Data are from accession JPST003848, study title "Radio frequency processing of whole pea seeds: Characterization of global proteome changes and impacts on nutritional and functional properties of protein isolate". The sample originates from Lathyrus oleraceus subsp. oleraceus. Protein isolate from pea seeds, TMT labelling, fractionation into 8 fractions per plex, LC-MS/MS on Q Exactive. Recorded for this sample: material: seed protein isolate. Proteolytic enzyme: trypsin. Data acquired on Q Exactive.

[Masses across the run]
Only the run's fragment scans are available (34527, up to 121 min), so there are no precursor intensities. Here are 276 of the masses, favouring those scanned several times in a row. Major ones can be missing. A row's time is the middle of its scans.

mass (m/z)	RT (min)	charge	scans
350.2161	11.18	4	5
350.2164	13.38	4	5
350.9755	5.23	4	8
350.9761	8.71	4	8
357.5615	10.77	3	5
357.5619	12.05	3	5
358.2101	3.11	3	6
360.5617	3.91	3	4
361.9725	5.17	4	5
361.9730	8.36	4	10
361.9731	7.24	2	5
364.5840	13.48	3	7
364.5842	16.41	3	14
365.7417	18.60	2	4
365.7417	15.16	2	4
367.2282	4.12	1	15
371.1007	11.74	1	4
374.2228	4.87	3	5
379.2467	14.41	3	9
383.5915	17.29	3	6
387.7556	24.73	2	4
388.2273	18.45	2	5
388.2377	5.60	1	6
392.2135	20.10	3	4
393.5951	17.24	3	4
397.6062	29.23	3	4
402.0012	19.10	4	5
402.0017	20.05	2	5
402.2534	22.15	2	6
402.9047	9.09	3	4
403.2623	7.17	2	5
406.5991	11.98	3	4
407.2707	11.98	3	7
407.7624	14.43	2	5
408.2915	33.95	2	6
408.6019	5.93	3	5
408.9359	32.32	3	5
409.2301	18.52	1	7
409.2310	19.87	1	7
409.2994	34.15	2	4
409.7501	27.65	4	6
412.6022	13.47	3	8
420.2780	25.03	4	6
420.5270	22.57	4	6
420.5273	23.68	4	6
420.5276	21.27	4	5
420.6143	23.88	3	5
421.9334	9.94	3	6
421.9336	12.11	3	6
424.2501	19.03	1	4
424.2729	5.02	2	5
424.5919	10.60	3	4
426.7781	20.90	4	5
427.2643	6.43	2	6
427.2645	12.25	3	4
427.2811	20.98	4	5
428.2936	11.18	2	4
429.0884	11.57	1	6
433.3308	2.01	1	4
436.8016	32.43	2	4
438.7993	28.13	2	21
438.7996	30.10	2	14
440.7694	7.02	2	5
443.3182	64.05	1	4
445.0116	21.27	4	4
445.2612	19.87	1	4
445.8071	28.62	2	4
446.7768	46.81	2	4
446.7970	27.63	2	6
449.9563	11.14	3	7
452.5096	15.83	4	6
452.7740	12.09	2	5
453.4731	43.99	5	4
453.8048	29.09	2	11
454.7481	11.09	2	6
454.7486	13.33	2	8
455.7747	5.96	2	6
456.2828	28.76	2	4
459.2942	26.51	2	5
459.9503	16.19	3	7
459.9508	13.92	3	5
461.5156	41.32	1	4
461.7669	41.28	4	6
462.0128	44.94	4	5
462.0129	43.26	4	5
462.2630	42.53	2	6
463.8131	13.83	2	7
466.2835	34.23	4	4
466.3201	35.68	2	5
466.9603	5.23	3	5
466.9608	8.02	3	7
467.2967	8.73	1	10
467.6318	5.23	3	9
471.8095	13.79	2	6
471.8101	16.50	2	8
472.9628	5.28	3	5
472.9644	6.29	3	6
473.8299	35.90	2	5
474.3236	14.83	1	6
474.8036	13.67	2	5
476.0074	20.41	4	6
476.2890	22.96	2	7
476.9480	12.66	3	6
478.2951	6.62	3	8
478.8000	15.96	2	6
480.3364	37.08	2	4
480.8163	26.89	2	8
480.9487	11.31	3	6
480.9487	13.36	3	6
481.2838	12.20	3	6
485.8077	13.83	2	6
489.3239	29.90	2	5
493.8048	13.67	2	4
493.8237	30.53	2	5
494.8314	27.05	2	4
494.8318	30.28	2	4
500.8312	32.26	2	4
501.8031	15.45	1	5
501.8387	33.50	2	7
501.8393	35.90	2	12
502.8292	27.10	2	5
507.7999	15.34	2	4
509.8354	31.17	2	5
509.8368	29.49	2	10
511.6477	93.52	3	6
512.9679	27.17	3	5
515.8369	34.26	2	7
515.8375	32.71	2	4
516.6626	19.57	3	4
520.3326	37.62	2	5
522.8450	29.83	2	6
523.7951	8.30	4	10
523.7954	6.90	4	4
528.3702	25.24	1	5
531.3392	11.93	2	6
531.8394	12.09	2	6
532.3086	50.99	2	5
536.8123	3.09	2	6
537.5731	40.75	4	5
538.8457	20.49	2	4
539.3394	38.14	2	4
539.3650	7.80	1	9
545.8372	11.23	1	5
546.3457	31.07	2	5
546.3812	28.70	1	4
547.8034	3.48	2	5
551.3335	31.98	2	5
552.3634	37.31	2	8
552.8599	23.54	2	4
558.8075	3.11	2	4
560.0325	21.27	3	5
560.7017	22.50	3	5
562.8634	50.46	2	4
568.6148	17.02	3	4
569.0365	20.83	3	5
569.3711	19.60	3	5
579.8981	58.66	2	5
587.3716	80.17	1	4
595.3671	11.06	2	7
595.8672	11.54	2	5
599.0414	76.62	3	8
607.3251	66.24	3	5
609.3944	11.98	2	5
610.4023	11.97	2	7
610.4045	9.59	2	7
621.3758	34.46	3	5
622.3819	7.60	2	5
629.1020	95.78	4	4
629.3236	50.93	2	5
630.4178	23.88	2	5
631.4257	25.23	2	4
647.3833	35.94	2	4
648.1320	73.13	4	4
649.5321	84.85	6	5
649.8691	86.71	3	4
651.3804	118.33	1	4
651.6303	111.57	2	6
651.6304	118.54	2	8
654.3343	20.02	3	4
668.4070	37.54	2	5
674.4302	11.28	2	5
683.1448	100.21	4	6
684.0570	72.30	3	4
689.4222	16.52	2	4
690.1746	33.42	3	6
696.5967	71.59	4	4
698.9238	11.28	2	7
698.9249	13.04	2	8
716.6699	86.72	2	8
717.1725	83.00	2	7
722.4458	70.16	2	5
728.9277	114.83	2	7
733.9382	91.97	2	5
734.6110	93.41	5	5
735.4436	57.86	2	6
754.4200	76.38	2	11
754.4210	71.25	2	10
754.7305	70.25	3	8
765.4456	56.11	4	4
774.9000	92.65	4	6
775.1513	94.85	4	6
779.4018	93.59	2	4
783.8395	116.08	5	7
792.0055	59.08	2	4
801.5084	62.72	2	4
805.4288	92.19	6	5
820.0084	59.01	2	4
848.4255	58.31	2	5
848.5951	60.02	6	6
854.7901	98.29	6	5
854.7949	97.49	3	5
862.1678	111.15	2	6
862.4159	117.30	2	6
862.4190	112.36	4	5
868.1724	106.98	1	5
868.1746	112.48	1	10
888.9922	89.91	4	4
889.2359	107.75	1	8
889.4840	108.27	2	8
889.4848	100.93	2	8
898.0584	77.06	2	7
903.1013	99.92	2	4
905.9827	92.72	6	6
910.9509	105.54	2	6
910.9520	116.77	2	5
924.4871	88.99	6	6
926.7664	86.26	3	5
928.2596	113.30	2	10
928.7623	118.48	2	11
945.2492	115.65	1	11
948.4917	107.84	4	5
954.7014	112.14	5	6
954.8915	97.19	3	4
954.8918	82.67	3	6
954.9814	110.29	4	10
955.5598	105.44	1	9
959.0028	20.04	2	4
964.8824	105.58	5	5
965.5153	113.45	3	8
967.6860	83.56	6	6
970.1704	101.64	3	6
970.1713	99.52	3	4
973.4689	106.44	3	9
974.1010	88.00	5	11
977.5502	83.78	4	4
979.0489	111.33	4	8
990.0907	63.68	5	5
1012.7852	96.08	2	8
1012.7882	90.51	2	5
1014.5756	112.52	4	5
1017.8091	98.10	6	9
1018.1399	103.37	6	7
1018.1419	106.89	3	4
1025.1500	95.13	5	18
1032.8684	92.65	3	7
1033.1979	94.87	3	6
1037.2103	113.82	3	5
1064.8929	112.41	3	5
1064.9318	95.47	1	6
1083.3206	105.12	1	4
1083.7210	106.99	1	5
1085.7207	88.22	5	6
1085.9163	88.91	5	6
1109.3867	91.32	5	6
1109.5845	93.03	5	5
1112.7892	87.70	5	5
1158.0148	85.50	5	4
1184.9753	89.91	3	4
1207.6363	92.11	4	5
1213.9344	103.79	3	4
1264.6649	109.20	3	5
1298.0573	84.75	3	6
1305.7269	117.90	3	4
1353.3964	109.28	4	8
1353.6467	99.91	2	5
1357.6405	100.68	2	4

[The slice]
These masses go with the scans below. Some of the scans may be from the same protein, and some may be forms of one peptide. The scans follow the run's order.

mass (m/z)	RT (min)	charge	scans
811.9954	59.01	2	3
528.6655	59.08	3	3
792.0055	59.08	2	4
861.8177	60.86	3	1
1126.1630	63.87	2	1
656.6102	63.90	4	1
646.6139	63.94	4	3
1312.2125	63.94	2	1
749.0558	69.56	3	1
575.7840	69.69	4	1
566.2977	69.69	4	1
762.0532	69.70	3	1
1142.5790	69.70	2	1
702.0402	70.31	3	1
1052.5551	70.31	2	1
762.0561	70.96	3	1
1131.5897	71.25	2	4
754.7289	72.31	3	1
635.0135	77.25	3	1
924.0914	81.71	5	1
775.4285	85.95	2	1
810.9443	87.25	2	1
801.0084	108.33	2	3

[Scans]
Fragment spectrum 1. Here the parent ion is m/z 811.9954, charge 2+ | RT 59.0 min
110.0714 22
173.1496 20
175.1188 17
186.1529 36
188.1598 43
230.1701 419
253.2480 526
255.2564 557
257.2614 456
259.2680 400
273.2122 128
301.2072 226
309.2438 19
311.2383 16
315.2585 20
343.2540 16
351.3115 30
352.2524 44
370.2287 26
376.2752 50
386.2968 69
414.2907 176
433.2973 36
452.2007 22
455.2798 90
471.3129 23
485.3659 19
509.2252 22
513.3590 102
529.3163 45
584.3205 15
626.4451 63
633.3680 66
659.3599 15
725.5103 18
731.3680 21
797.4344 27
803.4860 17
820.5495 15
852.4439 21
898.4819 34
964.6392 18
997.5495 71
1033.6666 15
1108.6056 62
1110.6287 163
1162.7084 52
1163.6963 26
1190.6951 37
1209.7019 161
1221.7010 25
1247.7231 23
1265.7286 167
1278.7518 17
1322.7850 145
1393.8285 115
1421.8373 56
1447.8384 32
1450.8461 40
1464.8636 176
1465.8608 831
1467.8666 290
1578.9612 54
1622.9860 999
Top hit: (+229.16)-AIVIVTVNEGK(+229.16) + a sodium ion in place of a proton (+21.982 Da) (site open), 90%
Peak assignments: 230.1701: intact tag, 273.2122: a1, 301.2072: b1, 376.2752: y1, 386.2968: a2, 414.2907: b2, 433.2973: y2, 485.3659: a3, 513.3590: b3, 584.3205: y3, 626.4451: b4, 725.5103: b5, 797.4344: y5, 803.4860: parent-NH3 2+, 898.4819: y6, 997.5495: y7, 1110.6287: y8, 1190.6951: b9, 1209.7019: y9, 1247.7231: b10, 1322.7850: y10, 1622.9860: parent

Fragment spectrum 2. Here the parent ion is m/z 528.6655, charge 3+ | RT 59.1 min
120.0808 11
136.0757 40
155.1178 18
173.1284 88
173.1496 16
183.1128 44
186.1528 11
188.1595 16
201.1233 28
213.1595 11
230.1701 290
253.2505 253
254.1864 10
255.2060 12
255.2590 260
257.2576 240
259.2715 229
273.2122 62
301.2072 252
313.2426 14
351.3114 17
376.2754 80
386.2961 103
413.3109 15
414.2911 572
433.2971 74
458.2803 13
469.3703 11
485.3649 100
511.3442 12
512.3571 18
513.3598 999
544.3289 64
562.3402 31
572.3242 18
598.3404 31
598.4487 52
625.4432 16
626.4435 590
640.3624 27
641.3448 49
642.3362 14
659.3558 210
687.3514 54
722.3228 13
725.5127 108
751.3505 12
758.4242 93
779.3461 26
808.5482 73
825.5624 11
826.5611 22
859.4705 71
Compared with scan 1, the neutral mass is about 39.00 Da lighter. Shared peaks include scan 1's b1, b2, b3, b4, b5, y1 and y2. Moved by the same mass: scan 1's y5 to 758.4242, y6 to 859.4705.
Top hit: (+229.16)-AIVIVTVN(-17.03)EGK(+229.16), 75%
Peak assignments: 173.1284: VT-CO internal, 183.1128: VT-H2O internal, 201.1233: VT internal, 213.1595: IV internal, 230.1701: intact tag, 273.2122: a1, 301.2072: b1, 376.2754: y1, 386.2961: a2, 414.2911: b2, 433.2971: y2, 485.3649: a3, 513.3598: b3, 544.3289: y3-H2O, 562.3402: y3, 598.4487: a4, 626.4435: b4, 641.3448: y4-H2O, 659.3558: y4, 725.5127: b5, 758.4242: y5, 808.5482: b6-H2O, 826.5611: b6, 859.4705: y6

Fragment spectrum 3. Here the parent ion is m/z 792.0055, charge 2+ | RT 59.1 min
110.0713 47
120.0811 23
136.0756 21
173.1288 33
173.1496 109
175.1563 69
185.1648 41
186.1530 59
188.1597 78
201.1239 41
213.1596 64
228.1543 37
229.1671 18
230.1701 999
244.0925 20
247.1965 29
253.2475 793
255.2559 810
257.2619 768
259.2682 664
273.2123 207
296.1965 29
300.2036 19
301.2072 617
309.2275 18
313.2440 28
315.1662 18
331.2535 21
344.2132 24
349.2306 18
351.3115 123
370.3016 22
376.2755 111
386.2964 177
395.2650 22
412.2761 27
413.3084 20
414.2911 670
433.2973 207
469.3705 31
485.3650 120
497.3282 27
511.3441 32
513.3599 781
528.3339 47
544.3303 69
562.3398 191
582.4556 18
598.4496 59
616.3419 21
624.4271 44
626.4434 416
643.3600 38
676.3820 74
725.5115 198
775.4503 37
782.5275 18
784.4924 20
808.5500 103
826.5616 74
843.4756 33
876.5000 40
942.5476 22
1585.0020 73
Compared with scan 1, this peptide measures about 39.98 Da lighter. The peaks in common include that scan's b1, b2, b3, b4, b5, y1 and y2.
Top hit: (+229.16)-AIVIVT(-18.01)VNEGK(+229.16), 90%
Peak assignments: 185.1648: IV-CO internal, 213.1596: IV internal, 230.1701: intact tag, 244.0925: NE internal, 273.2123: a1, 296.1965: IVT(-18.01) internal, 301.2072: b1, 376.2755: y1, 386.2964: a2, 395.2650: VIVT(-18.01) internal, 414.2911: b2, 433.2973: y2, 485.3650: a3, 513.3599: b3, 544.3303: y3-H2O, 562.3398: y3, 598.4496: a4, 626.4434: b4, 676.3820: y4, 725.5115: b5, 775.4503: y5, 808.5500: b6

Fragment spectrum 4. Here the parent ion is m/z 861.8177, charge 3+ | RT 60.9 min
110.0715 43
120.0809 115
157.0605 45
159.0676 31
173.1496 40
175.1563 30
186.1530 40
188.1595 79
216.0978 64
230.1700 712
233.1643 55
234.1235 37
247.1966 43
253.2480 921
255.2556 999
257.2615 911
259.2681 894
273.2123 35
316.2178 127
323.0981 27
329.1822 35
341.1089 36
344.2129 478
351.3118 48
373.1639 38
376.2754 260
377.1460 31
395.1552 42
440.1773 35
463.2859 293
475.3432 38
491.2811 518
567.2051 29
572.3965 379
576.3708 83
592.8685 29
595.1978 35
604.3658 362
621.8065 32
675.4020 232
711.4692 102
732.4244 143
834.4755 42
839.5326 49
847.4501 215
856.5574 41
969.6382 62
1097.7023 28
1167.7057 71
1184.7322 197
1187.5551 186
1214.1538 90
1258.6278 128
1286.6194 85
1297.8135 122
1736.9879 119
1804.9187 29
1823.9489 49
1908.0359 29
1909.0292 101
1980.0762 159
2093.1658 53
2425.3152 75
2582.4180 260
Top hit: (+229.16)-NFLAGDED(-18.01)NVISQIQRPVK(+229.16), 55% or (+229.16)-NFLAGDE(-18.01)DNVISQIQRPVK(+229.16), 35%
Peak assignments, taking the likeliest candidate: 120.0809: Imm-F, 216.0978: SQ internal, 230.1700: intact tag, 316.2178: a1, 323.0981: ED(-18.01)N-H2O internal, 329.1822: ISQ internal, 341.1089: ED(-18.01)N internal, 344.2129: b1, 376.2754: y1, 440.1773: ED(-18.01)NV internal, 463.2859: a2, 475.3432: y2, 491.2811: b2, 572.3965: y3, 576.3708: a3, 592.8685: y8 2+, 604.3658: b3, 675.4020: b4, 711.4692: y4-NH3, 732.4244: b5, 839.5326: y5-NH3, 847.4501: b6, 856.5574: y5, 969.6382: y6, 1097.7023: y7, 1167.7057: y8-NH3, 1184.7322: y8, 1187.5551: b9, 1258.6278: a10, 1286.6194: b10, 1297.8135: y9, 1736.9879: y13, 1909.0292: y15, 1980.0762: y16, 2093.1658: y17

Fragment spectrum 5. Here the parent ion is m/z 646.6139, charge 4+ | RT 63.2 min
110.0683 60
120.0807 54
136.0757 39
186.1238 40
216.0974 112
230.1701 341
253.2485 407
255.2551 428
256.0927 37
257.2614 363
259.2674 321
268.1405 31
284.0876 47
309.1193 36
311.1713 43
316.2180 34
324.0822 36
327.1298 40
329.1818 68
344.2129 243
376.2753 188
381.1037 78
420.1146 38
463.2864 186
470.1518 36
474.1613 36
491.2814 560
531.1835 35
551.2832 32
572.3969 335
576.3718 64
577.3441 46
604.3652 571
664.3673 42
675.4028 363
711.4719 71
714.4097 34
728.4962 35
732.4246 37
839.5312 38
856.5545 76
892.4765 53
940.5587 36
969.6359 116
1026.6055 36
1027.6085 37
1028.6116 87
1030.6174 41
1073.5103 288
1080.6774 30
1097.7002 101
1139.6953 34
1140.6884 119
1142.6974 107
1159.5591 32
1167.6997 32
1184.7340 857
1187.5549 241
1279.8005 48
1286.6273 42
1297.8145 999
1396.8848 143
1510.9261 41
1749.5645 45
Top hit: (+229.16)-NFLAGD(-18.01)EDNVISQIQRPVK(+229.16), 35% or (+229.16)-NFLAGDED(-18.01)NVISQIQRPVK(+229.16), 35% or (+229.16)-NFLAGDE(-18.01)DNVISQIQRPVK(+229.16), 20%
Peak assignments, taking the likeliest candidate: 120.0807: Imm-F, 216.0974: SQ internal, 230.1701: intact tag, 284.0876: GD(-18.01)E internal, 311.1713: ISQ-H2O internal, 316.2180: a1, 329.1818: ISQ internal, 344.2129: b1, 376.2753: y1, 463.2864: a2, 491.2814: b2, 572.3969: y3, 576.3718: a3, 604.3652: b3, 675.4028: b4, 711.4719: y4-NH3, 714.4097: b5-H2O, 728.4962: y4, 732.4246: b5, 839.5312: y5-NH3, 856.5545: y5, 969.6359: y6, 1073.5103: b8, 1080.6774: y7-NH3, 1097.7002: y7, 1159.5591: a9, 1167.6997: y8-NH3, 1184.7340: y8, 1187.5549: b9, 1279.8005: y9-H2O, 1286.6273: b10, 1297.8145: y9, 1396.8848: y10, 1510.9261: y11

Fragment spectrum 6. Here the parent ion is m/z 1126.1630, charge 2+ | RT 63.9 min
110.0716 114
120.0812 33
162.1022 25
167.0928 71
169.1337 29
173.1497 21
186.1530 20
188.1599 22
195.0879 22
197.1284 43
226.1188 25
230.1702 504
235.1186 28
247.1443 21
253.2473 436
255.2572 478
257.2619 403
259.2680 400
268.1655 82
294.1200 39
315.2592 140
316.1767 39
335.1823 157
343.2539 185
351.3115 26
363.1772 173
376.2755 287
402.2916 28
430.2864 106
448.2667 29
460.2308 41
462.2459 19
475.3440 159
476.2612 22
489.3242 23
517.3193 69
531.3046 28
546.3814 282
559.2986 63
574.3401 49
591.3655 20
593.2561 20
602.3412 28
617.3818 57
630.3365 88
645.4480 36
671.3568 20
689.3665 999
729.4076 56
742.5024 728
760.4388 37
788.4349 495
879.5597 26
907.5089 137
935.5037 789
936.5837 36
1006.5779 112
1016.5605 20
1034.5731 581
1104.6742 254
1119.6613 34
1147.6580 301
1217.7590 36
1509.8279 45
Top hit: (+229.16)-LSSGDVFVIPAGHPVAVK(+229.16), 99%
Peak assignments: 110.0716: Imm-H, 120.0812: Imm-F, 167.0928: GH-CO internal, 169.1337: PV-CO internal, 195.0879: GH internal, 197.1284: PV internal, 226.1188: PAG internal, 230.1702: intact tag, 235.1186: HP internal, 247.1443: VF internal, 268.1655: PVA internal, 315.2592: a1, 343.2539: b1, 363.1772: PAGH internal, 376.2755: y1, 402.2916: a2, 430.2864: b2, 460.2308: PAGHP internal, 475.3440: y2, 489.3242: a3, 517.3193: b3, 546.3814: y3, 559.2986: PAGHPV internal, 574.3401: b4, 645.4480: y4, 671.3568: b5-H2O, 689.3665: b5, 742.5024: y5, 760.4388: a6, 788.4349: b6, 879.5597: y6, 907.5089: a7, 935.5037: b7, 936.5837: y7, 1006.5779: a8, 1016.5605: b8-H2O, 1034.5731: b8, 1104.6742: y9, 1119.6613: a9, 1147.6580: b9, 1217.7590: y10, 1509.8279: b13

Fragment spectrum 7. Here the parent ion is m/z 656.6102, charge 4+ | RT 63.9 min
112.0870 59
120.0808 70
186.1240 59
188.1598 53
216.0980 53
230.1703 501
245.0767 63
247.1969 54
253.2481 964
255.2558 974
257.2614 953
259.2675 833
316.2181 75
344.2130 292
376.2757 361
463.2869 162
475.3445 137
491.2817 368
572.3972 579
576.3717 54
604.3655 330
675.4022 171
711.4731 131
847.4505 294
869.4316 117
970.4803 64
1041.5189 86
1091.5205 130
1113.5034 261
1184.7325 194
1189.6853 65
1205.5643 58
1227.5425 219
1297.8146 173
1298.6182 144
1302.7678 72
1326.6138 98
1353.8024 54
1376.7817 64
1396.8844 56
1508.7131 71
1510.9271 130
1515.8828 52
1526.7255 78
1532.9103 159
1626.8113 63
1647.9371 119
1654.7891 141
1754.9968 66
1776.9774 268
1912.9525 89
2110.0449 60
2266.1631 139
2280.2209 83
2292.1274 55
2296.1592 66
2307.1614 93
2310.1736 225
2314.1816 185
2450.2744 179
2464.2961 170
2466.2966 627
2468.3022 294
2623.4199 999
Top hit: (+229.16)-NFLAGDEDNVISQIQRPVK(+229.16) and a sodium ion in place of a proton (+21.982 Da), position not fixed by the fragments, 90%
Peak assignments: 112.0870: Imm-R-NH3, 120.0808: Imm-F, 230.1703: intact tag, 316.2181: a1, 344.2130: b1, 376.2757: y1, 463.2869: a2, 475.3445: y2, 491.2817: b2, 572.3972: y3, 576.3717: a3, 604.3655: b3, 675.4022: b4, 711.4731: y4-NH3, 847.4505: b6, 1113.5034: b8, 1184.7325: y8, 1227.5425: b9, 1297.8146: y9, 1298.6182: a10, 1326.6138: b10, 1396.8844: y10, 1508.7131: b12-H2O, 1510.9271: y11, 1526.7255: b12, 1647.9371: y12, 1654.7891: b13, 1776.9774: y13, 2280.2209: y18, 2623.4199: parent

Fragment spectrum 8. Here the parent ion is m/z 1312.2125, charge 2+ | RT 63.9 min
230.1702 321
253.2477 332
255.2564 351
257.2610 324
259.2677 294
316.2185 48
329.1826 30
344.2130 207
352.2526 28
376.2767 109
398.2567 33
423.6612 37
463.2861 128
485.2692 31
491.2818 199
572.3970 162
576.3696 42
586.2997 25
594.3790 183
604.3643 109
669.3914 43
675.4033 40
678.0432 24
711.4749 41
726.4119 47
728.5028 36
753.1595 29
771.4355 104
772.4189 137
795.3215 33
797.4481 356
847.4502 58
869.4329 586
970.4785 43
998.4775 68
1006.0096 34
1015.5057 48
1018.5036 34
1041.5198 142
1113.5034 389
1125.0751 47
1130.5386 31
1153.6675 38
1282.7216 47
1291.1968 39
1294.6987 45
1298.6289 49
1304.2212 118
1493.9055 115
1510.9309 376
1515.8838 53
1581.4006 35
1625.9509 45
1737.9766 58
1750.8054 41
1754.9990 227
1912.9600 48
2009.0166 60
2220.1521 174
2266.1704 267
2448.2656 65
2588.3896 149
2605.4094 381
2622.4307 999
Same neutral mass as scan 7, in a different charge state and at about the same time. A modification may sit on another residue here, which would move the fragments between the two sites. Shared peaks include that scan's b1, b2, b3, b4, b8, y1, y3 and y11.
Top hit: (+229.16)-NFLAGDEDNVISQIQRPVK(+229.16) plus a sodium ion in place of a proton (+21.982 Da), site not determined, 90%
Peak assignments: 230.1702: intact tag, 316.2185: a1, 329.1826: ISQ internal, 344.2130: b1, 376.2767: y1, 463.2861: a2, 491.2818: b2, 572.3970: y3, 576.3696: a3, 604.3643: b3, 675.4033: b4, 711.4749: y4-NH3, 728.5028: y4, 869.4329: b6, 970.4785: a7, 998.4775: b7, 1113.5034: b8, 1493.9055: y11-NH3, 1510.9309: y11, 1625.9509: y12, 1737.9766: y13-NH3, 1754.9990: y13

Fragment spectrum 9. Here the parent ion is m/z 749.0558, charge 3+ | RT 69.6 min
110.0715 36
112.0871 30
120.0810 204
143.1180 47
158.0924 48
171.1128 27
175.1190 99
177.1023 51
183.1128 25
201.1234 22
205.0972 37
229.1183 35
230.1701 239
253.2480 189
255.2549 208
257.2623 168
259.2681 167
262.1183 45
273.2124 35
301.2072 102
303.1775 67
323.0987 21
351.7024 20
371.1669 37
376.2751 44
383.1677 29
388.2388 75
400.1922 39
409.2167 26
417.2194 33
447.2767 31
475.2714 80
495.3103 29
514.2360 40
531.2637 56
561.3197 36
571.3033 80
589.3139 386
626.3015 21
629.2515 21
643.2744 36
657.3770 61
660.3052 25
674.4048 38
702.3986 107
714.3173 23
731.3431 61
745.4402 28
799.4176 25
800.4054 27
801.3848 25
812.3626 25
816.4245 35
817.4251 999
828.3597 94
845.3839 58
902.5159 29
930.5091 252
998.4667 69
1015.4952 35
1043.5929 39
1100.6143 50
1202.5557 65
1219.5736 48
Top hit: unknown

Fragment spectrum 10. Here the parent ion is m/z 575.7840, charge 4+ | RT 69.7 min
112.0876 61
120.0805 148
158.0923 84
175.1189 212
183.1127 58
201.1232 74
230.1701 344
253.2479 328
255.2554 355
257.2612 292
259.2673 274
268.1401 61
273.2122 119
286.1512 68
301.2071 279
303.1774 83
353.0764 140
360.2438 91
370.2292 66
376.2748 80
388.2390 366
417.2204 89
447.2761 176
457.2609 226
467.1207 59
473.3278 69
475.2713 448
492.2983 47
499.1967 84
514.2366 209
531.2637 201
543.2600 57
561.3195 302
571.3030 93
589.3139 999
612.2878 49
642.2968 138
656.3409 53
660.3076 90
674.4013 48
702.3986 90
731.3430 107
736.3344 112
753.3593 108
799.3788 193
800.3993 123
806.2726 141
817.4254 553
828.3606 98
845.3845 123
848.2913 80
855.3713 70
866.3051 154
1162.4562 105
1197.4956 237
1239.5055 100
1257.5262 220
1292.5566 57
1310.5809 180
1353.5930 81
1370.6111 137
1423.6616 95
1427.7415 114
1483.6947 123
Top hit: none found

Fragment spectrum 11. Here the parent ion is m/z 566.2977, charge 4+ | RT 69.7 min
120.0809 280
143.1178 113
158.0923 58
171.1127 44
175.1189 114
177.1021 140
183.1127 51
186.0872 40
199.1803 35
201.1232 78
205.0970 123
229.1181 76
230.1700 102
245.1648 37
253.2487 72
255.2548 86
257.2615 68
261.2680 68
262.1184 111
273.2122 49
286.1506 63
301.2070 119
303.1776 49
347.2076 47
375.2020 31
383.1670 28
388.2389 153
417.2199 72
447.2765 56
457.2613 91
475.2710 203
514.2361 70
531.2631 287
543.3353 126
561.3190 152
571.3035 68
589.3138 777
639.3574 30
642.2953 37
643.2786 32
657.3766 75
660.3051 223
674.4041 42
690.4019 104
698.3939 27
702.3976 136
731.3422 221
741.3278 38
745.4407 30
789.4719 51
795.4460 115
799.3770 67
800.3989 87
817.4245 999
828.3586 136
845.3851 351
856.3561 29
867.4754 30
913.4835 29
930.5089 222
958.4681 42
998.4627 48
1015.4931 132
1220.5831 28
Top hit: (+229.16)-ASSNLDLLGFGINAENNQR, 99%
Peak assignments: 120.0809: Imm-F, 143.1178: LG-CO internal, 158.0923: y1-NH3, 171.1127: LG internal, 175.1189: y1, 177.1021: GF-CO internal, 186.0872: NA internal, 201.1232: LD-CO internal, 205.0970: GF internal, 229.1181: LD internal, 230.1700: intact tag, 262.1184: GFG internal, 273.2122: a1, 286.1506: y2-NH3, 301.2070: b1, 303.1776: y2, 375.2020: LGFG internal, 388.2389: b2, 417.2199: y3, 447.2765: a3, 457.2613: b3-H2O, 475.2710: b3, 514.2361: y4-NH3, 531.2631: y4, 561.3190: a4, 571.3035: b4-H2O, 589.3138: b4, 642.2953: y5-H2O, 643.2786: y5-NH3, 660.3051: y5, 674.4041: a5, 702.3976: b5, 731.3422: y6, 800.3989: b6-NH3, 817.4245: b6, 828.3586: y7-NH3, 845.3851: y7, 913.4835: b7-NH3, 930.5089: b7, 958.4681: y8, 998.4627: y9-NH3, 1015.4931: y9

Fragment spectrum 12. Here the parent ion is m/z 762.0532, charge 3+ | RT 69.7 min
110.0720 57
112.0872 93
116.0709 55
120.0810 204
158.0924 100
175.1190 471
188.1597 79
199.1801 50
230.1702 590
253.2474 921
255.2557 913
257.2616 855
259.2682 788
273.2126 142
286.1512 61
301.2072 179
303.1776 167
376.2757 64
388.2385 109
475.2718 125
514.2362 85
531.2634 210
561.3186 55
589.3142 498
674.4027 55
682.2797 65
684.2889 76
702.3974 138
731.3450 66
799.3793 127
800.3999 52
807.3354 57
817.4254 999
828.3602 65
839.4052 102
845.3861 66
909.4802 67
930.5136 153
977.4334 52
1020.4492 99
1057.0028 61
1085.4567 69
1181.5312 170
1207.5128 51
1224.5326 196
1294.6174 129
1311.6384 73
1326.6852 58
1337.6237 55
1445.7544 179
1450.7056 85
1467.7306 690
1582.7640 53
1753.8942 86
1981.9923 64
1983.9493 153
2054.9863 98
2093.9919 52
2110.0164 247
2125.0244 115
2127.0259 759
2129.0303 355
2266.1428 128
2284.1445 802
Top hit: no confident match

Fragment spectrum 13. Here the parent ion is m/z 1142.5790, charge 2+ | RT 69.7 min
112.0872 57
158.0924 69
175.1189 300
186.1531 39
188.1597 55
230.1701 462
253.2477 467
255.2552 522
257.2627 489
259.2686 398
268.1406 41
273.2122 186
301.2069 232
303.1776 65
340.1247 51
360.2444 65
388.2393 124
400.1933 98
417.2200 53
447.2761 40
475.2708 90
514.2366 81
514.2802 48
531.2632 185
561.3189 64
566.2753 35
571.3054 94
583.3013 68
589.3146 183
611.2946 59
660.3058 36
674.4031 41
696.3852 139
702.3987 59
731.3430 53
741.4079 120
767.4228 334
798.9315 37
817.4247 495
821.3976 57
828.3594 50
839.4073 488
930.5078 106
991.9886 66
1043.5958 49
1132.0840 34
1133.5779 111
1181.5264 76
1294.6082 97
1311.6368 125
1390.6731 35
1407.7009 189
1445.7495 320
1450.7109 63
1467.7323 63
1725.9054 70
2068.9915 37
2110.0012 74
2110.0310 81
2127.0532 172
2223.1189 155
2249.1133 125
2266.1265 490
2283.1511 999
Top hit: unassigned

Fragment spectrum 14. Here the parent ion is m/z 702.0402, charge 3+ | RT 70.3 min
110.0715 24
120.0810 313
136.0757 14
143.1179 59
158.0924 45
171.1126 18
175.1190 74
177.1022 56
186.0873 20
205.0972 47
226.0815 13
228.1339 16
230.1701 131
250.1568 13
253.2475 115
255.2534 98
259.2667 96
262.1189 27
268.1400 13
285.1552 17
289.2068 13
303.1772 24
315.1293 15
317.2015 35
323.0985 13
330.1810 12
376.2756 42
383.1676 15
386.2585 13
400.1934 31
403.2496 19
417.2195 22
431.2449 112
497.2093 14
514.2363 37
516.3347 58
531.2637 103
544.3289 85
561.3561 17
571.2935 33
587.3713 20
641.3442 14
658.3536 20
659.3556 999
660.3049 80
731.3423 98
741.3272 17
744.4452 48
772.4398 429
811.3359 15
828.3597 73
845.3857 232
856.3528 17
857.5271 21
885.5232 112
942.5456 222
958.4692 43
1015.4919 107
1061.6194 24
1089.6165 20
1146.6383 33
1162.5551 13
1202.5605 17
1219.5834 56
Compared with scan 11, the neutral mass is about 158.06 Da lighter. Shared peaks include that scan's y2, y3, y4, y5, y6, y7, y8 and y9. Shifted by that mass: scan 11's b3 to 317.2015 (b1 here), b4 to 431.2449 (b2 here), b5 to 544.3289 (b3 here), b6 to 659.3556 (b4 here), b7 to 772.4398 (b5 here).
Top hit: (+229.16)-SNLDLLGFGINAENNQR, 99%
Peak assignments: 120.0810: Imm-F, 143.1179: LG-CO internal, 158.0924: y1-NH3, 171.1126: LG internal, 175.1190: y1, 177.1022: GF-CO internal, 186.0873: NA internal, 205.0972: GF internal, 228.1339: NL internal, 230.1701: intact tag, 262.1189: GFG internal, 285.1552: GIN internal, 289.2068: a1, 303.1772: y2, 315.1293: NAE internal, 317.2015: b1, 400.1934: y3-NH3, 403.2496: a2, 417.2195: y3, 431.2449: b2, 514.2363: y4-NH3, 516.3347: a3, 531.2637: y4, 544.3289: b3, 641.3442: b4-H2O, 659.3556: b4, 660.3049: y5, 731.3423: y6, 744.4452: a5, 772.4398: b5, 828.3597: y7-NH3, 845.3857: y7, 857.5271: a6, 885.5232: b6, 942.5456: b7, 958.4692: y8, 1015.4919: y9, 1061.6194: a8, 1089.6165: b8, 1146.6383: b9, 1162.5551: y10, 1202.5605: y11-NH3, 1219.5834: y11

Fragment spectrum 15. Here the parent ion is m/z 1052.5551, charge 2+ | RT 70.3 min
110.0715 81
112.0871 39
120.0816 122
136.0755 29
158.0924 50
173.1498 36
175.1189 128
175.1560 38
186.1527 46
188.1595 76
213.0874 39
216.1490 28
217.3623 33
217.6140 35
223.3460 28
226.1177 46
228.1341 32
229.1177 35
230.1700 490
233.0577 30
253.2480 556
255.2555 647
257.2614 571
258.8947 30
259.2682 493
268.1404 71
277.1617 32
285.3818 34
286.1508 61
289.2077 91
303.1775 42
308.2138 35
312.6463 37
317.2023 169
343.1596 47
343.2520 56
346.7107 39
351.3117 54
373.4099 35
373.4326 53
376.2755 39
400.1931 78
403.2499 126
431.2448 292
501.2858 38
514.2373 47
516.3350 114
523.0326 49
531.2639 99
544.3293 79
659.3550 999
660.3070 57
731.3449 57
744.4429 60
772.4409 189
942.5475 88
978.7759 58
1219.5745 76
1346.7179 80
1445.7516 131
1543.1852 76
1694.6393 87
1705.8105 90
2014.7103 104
The same neutral mass as scan 14, at another charge and at about the same time. The peaks in common include that scan's b5, b7, y1, y2, y4, y5, y6 and y11.
Top hit: (+229.16)-SNLDLLGFGINAENNQR, 99%
Peak assignments: 112.0871: Imm-R-NH3, 120.0816: Imm-F, 158.0924: y1-NH3, 175.1189: y1, 228.1341: NL internal, 229.1177: LD internal, 230.1700: intact tag, 286.1508: y2-NH3, 289.2077: a1, 303.1775: y2, 317.2023: b1, 343.1596: NLD internal, 400.1931: y3-NH3, 403.2499: a2, 431.2448: b2, 514.2373: y4-NH3, 516.3350: a3, 531.2639: y4, 544.3293: b3, 659.3550: b4, 660.3070: y5, 731.3449: y6, 744.4429: a5, 772.4409: b5, 942.5475: b7, 1219.5745: y11, 1445.7516: y13

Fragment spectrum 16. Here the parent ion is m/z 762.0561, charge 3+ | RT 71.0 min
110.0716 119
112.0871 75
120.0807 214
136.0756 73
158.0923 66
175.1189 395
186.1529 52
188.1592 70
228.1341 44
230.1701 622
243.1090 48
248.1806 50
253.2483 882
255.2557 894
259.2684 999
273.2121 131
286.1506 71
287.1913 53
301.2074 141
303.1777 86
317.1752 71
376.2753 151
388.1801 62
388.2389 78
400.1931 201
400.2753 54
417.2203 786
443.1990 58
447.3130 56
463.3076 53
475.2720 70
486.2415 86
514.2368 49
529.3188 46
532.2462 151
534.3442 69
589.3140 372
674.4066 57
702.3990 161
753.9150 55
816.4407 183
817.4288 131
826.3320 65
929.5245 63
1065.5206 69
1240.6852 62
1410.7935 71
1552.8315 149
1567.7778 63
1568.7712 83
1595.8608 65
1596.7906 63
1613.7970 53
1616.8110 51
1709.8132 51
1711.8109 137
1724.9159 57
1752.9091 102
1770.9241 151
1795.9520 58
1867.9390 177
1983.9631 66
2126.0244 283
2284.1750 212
Against scan 11, this peptide measures about 21.98 Da heavier. Shared peaks include scan 11's b2, b3, b4, b5, b6, y1, y2 and y3.
Top hit: (+229.16)-ASSNLDLLGFGINAENNQR, carrying a sodium ion in place of a proton (+21.982 Da) at an undetermined site, 90%
Peak assignments: 112.0871: Imm-R-NH3, 120.0807: Imm-F, 158.0923: y1-NH3, 175.1189: y1, 230.1701: intact tag, 273.2121: a1, 286.1506: y2-NH3, 301.2074: b1, 303.1777: y2, 388.2389: b2, 400.1931: y3-NH3, 417.2203: y3, 475.2720: b3, 514.2368: y4-NH3, 589.3140: b4, 674.4066: a5, 702.3990: b5, 817.4288: b6, 1867.9390: b16, 1983.9631: y18

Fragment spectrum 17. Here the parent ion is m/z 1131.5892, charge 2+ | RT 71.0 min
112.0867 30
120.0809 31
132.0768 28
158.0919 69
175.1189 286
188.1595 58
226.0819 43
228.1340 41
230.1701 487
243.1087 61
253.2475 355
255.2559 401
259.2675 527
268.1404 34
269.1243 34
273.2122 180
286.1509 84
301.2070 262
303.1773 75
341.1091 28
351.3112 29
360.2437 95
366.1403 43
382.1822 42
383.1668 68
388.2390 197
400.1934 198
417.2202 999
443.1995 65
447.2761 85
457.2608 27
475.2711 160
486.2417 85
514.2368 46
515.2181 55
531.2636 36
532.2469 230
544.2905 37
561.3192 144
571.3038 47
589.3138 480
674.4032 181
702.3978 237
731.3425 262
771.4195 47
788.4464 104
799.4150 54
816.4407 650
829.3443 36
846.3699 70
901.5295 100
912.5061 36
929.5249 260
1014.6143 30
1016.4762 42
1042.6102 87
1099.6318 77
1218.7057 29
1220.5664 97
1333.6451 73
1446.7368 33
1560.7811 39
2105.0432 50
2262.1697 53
Top hit: (+229.16)-ASSNLNLLGFGINAENNQR via the M+1 peak, 90%
Peak assignments: 112.0867: Imm-R-NH3, 120.0809: Imm-F, 158.0919: y1-NH3, 175.1189: y1, 228.1340: NL internal, 230.1701: intact tag, 243.1087: NQ internal, 273.2122: a1, 286.1509: y2-NH3, 301.2070: b1, 303.1773: y2, 360.2437: a2, 388.2390: b2, 400.1934: y3-NH3, 417.2202: y3, 447.2761: a3, 457.2608: b3-H2O, 475.2711: b3, 514.2368: y4-NH3, 531.2636: y4, 561.3192: a4, 571.3038: b4-H2O, 589.3138: b4, 674.4032: a5, 702.3978: b5, 731.3425: y6, 788.4464: a6, 799.4150: b6-NH3, 816.4407: b6, 901.5295: a7, 912.5061: b7-NH3, 929.5249: b7, 1014.6143: a8, 1042.6102: b8, 1099.6318: b9

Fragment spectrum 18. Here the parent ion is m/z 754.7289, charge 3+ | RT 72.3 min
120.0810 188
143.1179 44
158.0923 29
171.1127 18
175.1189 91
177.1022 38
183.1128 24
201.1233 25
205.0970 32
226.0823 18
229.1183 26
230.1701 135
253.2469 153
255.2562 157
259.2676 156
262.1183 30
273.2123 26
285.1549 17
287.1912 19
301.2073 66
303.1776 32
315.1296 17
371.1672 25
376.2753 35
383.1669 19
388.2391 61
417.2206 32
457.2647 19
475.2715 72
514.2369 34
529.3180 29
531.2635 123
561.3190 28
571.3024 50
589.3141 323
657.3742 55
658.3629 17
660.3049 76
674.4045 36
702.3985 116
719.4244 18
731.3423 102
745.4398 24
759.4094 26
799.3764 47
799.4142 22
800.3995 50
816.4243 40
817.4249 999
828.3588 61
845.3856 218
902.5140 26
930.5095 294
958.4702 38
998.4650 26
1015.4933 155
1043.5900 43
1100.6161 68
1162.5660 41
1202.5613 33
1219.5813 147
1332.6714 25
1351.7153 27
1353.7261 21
The same neutral mass as scan 11, in a different charge state, but 3 min later. Recurring here: scan 11's y2, y3, y4, y5, y6, y7, y8 and y9.
Top hit: (+229.16)-ASSNLDLLGFGINAENNQR, 99%
Peak assignments: 120.0810: Imm-F, 143.1179: LG-CO internal, 158.0923: y1-NH3, 171.1127: LG internal, 175.1189: y1, 177.1022: GF-CO internal, 201.1233: LD-CO internal, 205.0970: GF internal, 229.1183: LD internal, 230.1701: intact tag, 262.1183: GFG internal, 273.2123: a1, 285.1549: GIN internal, 301.2073: b1, 303.1776: y2, 315.1296: NAE internal, 388.2391: b2, 417.2206: y3, 457.2647: b3-H2O, 475.2715: b3, 514.2369: y4-NH3, 531.2635: y4, 561.3190: a4, 571.3024: b4-H2O, 589.3141: b4, 660.3049: y5, 674.4045: a5, 702.3985: b5, 731.3423: y6, 799.4142: b6-H2O, 800.3995: b6-NH3, 817.4249: b6, 828.3588: y7-NH3, 845.3856: y7, 902.5140: a7, 930.5095: b7, 958.4702: y8, 998.4650: y9-NH3, 1015.4933: y9, 1043.5900: b8, 1100.6161: b9, 1162.5660: y10, 1202.5613: y11-NH3, 1219.5813: y11, 1332.6714: y12

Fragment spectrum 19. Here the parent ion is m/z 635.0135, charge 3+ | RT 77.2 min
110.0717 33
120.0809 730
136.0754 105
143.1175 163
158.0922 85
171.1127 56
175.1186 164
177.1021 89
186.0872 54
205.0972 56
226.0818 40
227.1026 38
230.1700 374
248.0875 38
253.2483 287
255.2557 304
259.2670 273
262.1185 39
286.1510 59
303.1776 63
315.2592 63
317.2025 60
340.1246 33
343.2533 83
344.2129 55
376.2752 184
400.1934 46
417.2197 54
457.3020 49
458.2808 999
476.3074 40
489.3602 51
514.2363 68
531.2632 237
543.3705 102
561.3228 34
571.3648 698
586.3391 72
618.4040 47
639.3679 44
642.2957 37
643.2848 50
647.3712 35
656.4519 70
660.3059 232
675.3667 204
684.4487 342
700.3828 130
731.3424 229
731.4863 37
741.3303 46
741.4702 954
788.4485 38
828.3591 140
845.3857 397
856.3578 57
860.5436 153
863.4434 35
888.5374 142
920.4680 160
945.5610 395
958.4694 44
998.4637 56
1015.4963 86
Against scan 15, this peptide measures about 201.08 Da lighter. Recurring here: that scan's y1, y2, y4, y5 and y6. Shifted by that mass: that scan's b3 to 343.2533 (b1 here), b4 to 458.2808 (b2 here), b5 to 571.3648 (b3 here), b7 to 741.4702 (b5 here).
Top hit: (+229.16)-LDLLGFGINAENNQR, 99%
Peak assignments: 120.0809: Imm-F, 143.1175: LG-CO internal, 158.0922: y1-NH3, 171.1127: LG internal, 175.1186: y1, 177.1021: GF-CO internal, 186.0872: NA internal, 205.0972: GF internal, 230.1700: intact tag, 262.1185: GFG internal, 286.1510: y2-NH3, 303.1776: y2, 315.2592: a1, 343.2533: b1, 400.1934: y3-NH3, 417.2197: y3, 458.2808: b2, 514.2363: y4-NH3, 531.2632: y4, 543.3705: a3, 571.3648: b3, 642.2957: y5-H2O, 643.2848: y5-NH3, 656.4519: a4, 660.3059: y5, 684.4487: b4, 731.3424: y6, 741.4702: b5, 828.3591: y7-NH3, 845.3857: y7, 860.5436: a6, 888.5374: b6, 945.5610: b7, 958.4694: y8, 998.4637: y9-NH3, 1015.4963: y9

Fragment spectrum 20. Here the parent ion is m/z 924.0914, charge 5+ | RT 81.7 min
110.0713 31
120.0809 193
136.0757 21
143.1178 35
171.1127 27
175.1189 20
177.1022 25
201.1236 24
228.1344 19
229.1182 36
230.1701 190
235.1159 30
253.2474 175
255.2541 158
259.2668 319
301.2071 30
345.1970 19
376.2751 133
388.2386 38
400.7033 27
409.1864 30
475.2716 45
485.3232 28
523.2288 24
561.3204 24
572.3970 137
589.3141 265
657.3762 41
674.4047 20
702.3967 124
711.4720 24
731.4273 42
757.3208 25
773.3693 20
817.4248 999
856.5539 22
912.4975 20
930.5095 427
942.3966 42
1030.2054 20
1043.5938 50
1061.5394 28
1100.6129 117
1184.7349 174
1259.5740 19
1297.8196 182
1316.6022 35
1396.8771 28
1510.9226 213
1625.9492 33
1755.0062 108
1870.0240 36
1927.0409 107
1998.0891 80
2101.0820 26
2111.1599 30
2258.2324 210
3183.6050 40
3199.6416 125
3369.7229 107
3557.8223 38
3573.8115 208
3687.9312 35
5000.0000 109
Top hit: (+229.16)-ASSNLDLLGFGINAENNQRNFLAGDEDNVISQIQRPVK(+229.16) via the M+1 peak, 35% or (+229.16)-ASSNLDLLGFGIN(+0.98)AENNQRNFLAGDEDNVISQIQRPVK(+229.16), 15% or (+229.16)-ASSNLDLLGFGINAENNQRN(+0.98)FLAGDEDNVISQIQRPVK(+229.16), 15% or (+229.16)-ASSNLDLLGFGINAEN(+0.98)NQRNFLAGDEDNVISQIQRPVK(+229.16), 15%
Peak assignments, taking the likeliest candidate: 120.0809: Imm-F, 143.1178: LG-CO internal, 171.1127: LG internal, 201.1236: IS internal, 228.1344: NL internal, 229.1182: LD internal, 230.1701: intact tag, 301.2071: b1, 376.2751: y1, 388.2386: b2, 475.2716: b3, 485.3232: y6 2+, 561.3204: a4, 572.3970: y3, 589.3141: b4, 674.4047: a5, 702.3967: b5, 711.4720: y4-NH3, 817.4248: b6, 856.5539: y5, 912.4975: b7-H2O, 930.5095: b7, 1043.5938: b8, 1100.6129: b9, 1184.7349: y8, 1297.8196: y9, 1396.8771: y10, 1510.9226: y11, 1625.9492: y12, 1755.0062: y13, 1870.0240: y14, 1927.0409: y15, 1998.0891: y16, 2111.1599: y17, 2258.2324: y18

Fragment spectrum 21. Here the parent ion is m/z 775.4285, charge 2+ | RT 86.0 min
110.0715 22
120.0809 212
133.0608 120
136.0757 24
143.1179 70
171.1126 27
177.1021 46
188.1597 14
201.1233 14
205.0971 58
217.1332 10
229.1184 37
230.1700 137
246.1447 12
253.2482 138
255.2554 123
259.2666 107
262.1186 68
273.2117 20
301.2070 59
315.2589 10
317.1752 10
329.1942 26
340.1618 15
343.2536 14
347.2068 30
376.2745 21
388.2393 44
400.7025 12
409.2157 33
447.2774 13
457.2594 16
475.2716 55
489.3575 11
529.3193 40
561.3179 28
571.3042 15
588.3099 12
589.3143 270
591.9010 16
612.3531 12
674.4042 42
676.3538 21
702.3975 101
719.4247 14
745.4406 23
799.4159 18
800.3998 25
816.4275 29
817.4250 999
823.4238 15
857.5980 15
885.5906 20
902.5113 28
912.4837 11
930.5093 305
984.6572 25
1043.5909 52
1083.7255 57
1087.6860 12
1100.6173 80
Relative to scan 11, this peptide measures about 712.32 Da lighter. Shared peaks include scan 11's b1, b2, b3, b4, b5, b6 and b7. Shifted by that mass: that scan's y7 to 133.0608 (y1 here), y8 to 246.1447 (y2 here).
Top hit: (+229.16)-ASSNLDLLGFGIN, 99%
Peak assignments: 120.0809: Imm-F, 133.0608: y1, 143.1179: LG-CO internal, 171.1126: LG internal, 177.1021: GF-CO internal, 205.0971: GF internal, 229.1184: y2-NH3, 230.1700: intact tag, 246.1447: y2, 262.1186: GFG internal, 273.2117: a1, 301.2070: b1, 388.2393: b2, 447.2774: a3, 457.2594: b3-H2O, 475.2716: b3, 561.3179: a4, 571.3042: b4-H2O, 589.3143: b4, 674.4042: a5, 702.3975: b5, 799.4159: b6-H2O, 800.3998: b6-NH3, 817.4250: b6, 902.5113: a7, 930.5093: b7, 1043.5909: b8, 1100.6173: b9

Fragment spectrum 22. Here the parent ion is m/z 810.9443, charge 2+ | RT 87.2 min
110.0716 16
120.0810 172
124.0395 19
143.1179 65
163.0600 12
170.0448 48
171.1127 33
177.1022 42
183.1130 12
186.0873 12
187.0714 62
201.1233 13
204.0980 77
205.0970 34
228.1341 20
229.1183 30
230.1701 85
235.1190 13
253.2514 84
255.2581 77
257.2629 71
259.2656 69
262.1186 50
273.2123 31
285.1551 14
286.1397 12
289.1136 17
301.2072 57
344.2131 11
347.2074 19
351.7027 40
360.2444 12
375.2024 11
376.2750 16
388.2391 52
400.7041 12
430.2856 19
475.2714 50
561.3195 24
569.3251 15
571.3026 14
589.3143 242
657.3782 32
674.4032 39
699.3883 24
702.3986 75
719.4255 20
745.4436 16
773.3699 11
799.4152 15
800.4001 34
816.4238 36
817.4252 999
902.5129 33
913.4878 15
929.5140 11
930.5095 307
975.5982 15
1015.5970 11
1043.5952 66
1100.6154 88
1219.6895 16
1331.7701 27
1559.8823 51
Against scan 21, this peptide measures about 71.03 Da heavier. Shared peaks include that scan's b2, b3, b4, b5, b6, b7, b8 and b9. Moved by the same mass: that scan's y1 to 204.0980 (y2 here).
Top hit: (+229.16)-ASSNLDLLGFGINA, 99%
Peak assignments: 120.0810: Imm-F, 143.1179: LG-CO internal, 171.1127: LG internal, 177.1022: GF-CO internal, 186.0873: y2-H2O, 187.0714: y2-NH3, 201.1233: LD-CO internal, 204.0980: y2, 205.0970: GF internal, 228.1341: NL internal, 229.1183: LD internal, 230.1701: intact tag, 262.1186: GFG internal, 273.2123: a1, 285.1551: GIN internal, 289.1136: SSN internal, 301.2072: b1, 360.2444: a2, 375.2024: LGFG internal, 388.2391: b2, 475.2714: b3, 561.3195: a4, 571.3026: b4-H2O, 589.3143: b4, 674.4032: a5, 702.3986: b5, 799.4152: b6-H2O, 800.4001: b6-NH3, 817.4252: b6, 902.5129: a7, 913.4878: b7-NH3, 930.5095: b7, 1015.5970: a8, 1043.5952: b8, 1100.6154: b9

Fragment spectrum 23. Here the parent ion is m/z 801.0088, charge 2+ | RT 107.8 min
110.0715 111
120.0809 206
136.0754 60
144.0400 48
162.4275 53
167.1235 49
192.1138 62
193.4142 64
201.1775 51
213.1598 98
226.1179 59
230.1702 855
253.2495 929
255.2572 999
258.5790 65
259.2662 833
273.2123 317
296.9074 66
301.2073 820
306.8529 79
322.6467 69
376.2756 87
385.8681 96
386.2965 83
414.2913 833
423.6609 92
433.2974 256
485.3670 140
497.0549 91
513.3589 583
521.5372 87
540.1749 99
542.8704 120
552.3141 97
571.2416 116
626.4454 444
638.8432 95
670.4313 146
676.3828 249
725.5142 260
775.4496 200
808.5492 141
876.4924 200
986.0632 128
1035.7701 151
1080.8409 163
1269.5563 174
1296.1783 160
Compared with scan 3, the neutral mass is about 18.01 Da heavier. The peaks in common include that scan's b2, b3, b4, b5, y1, y2, y4 and y5.
Top hit: (+229.16)-AIVIVTVNEGK(+229.16), 99%
Peak assignments: 213.1598: IV internal, 230.1702: intact tag, 273.2123: a1, 301.2073: b1, 376.2756: y1, 386.2965: a2, 414.2913: b2, 433.2974: y2, 485.3670: a3, 513.3589: b3, 626.4454: b4, 676.3828: y4, 725.5142: b5, 775.4496: y5, 808.5492: b6-H2O, 876.4924: y6

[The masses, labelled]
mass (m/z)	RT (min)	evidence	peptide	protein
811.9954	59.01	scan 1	(+229.16)-AIVIVTVNEGK(+229.16) + a sodium ion in place of a proton (+21.982 Da) (site open)	Vicilin (P13918)
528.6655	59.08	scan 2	(+229.16)-AIVIVTVN(-17.03)EGK(+229.16) (uncertain)	Vicilin (P13918), if the peptide is right
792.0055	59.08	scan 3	(+229.16)-AIVIVT(-18.01)VNEGK(+229.16)	Vicilin (P13918)
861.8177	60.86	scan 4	(+229.16)-NFLAGDED(-18.01)NVISQIQRPVK(+229.16) (site uncertain)	Vicilin (P13918)
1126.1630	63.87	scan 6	(+229.16)-LSSGDVFVIPAGHPVAVK(+229.16)	Vicilin (P13918)
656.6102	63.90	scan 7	(+229.16)-NFLAGDEDNVISQIQRPVK(+229.16) + a sodium ion in place of a proton (+21.982 Da) (site open)	Vicilin (P13918)
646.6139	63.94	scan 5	(+229.16)-NFLAGD(-18.01)EDNVISQIQRPVK(+229.16) (site uncertain)	Vicilin (P13918)
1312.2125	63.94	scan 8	(+229.16)-NFLAGDEDNVISQIQRPVK(+229.16), carrying a sodium ion in place of a proton (+21.982 Da) at an undetermined site	Vicilin (P13918)
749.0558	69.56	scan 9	unknown	-
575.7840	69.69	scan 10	unknown	-
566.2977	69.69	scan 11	(+229.16)-ASSNLDLLGFGINAENNQR	Vicilin (P13918)
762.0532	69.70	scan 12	unknown	-
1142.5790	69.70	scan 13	unknown	-
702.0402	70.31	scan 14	(+229.16)-SNLDLLGFGINAENNQR	Vicilin (P13918)
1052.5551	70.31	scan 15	(+229.16)-SNLDLLGFGINAENNQR	Vicilin (P13918)
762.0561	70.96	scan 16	(+229.16)-ASSNLDLLGFGINAENNQR and a sodium ion in place of a proton (+21.982 Da), position not fixed by the fragments	Vicilin (P13918)
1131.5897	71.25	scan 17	(+229.16)-ASSNLNLLGFGINAENNQR via the M+1 peak	Cupin type-1 domain-containing protein (A0A9D5AEW2)
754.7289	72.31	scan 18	(+229.16)-ASSNLDLLGFGINAENNQR	Vicilin (P13918)
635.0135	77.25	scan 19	(+229.16)-LDLLGFGINAENNQR	Vicilin (P13918)
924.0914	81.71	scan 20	(+229.16)-ASSNLDLLGFGINAENNQRNFLAGDEDNVISQIQRPVK(+229.16) via the M+1 peak (only a guess)	Vicilin (P13918), if the peptide is right
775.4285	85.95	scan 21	(+229.16)-ASSNLDLLGFGIN	Vicilin (P13918)
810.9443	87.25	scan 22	(+229.16)-ASSNLDLLGFGINA	Vicilin (P13918)
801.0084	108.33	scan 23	(+229.16)-AIVIVTVNEGK(+229.16)	Vicilin (P13918)

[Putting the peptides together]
- Scans 1, 3, 4, 5, 6, 7, 8, 11, 14, 15, 16, 18, 19, 21, 22 and 23: 8 peptides of Vicilin (P13918). These scans cover residues 307-317 and 359-414 of its 459 residues. Scans 2 and 20 may belong here too.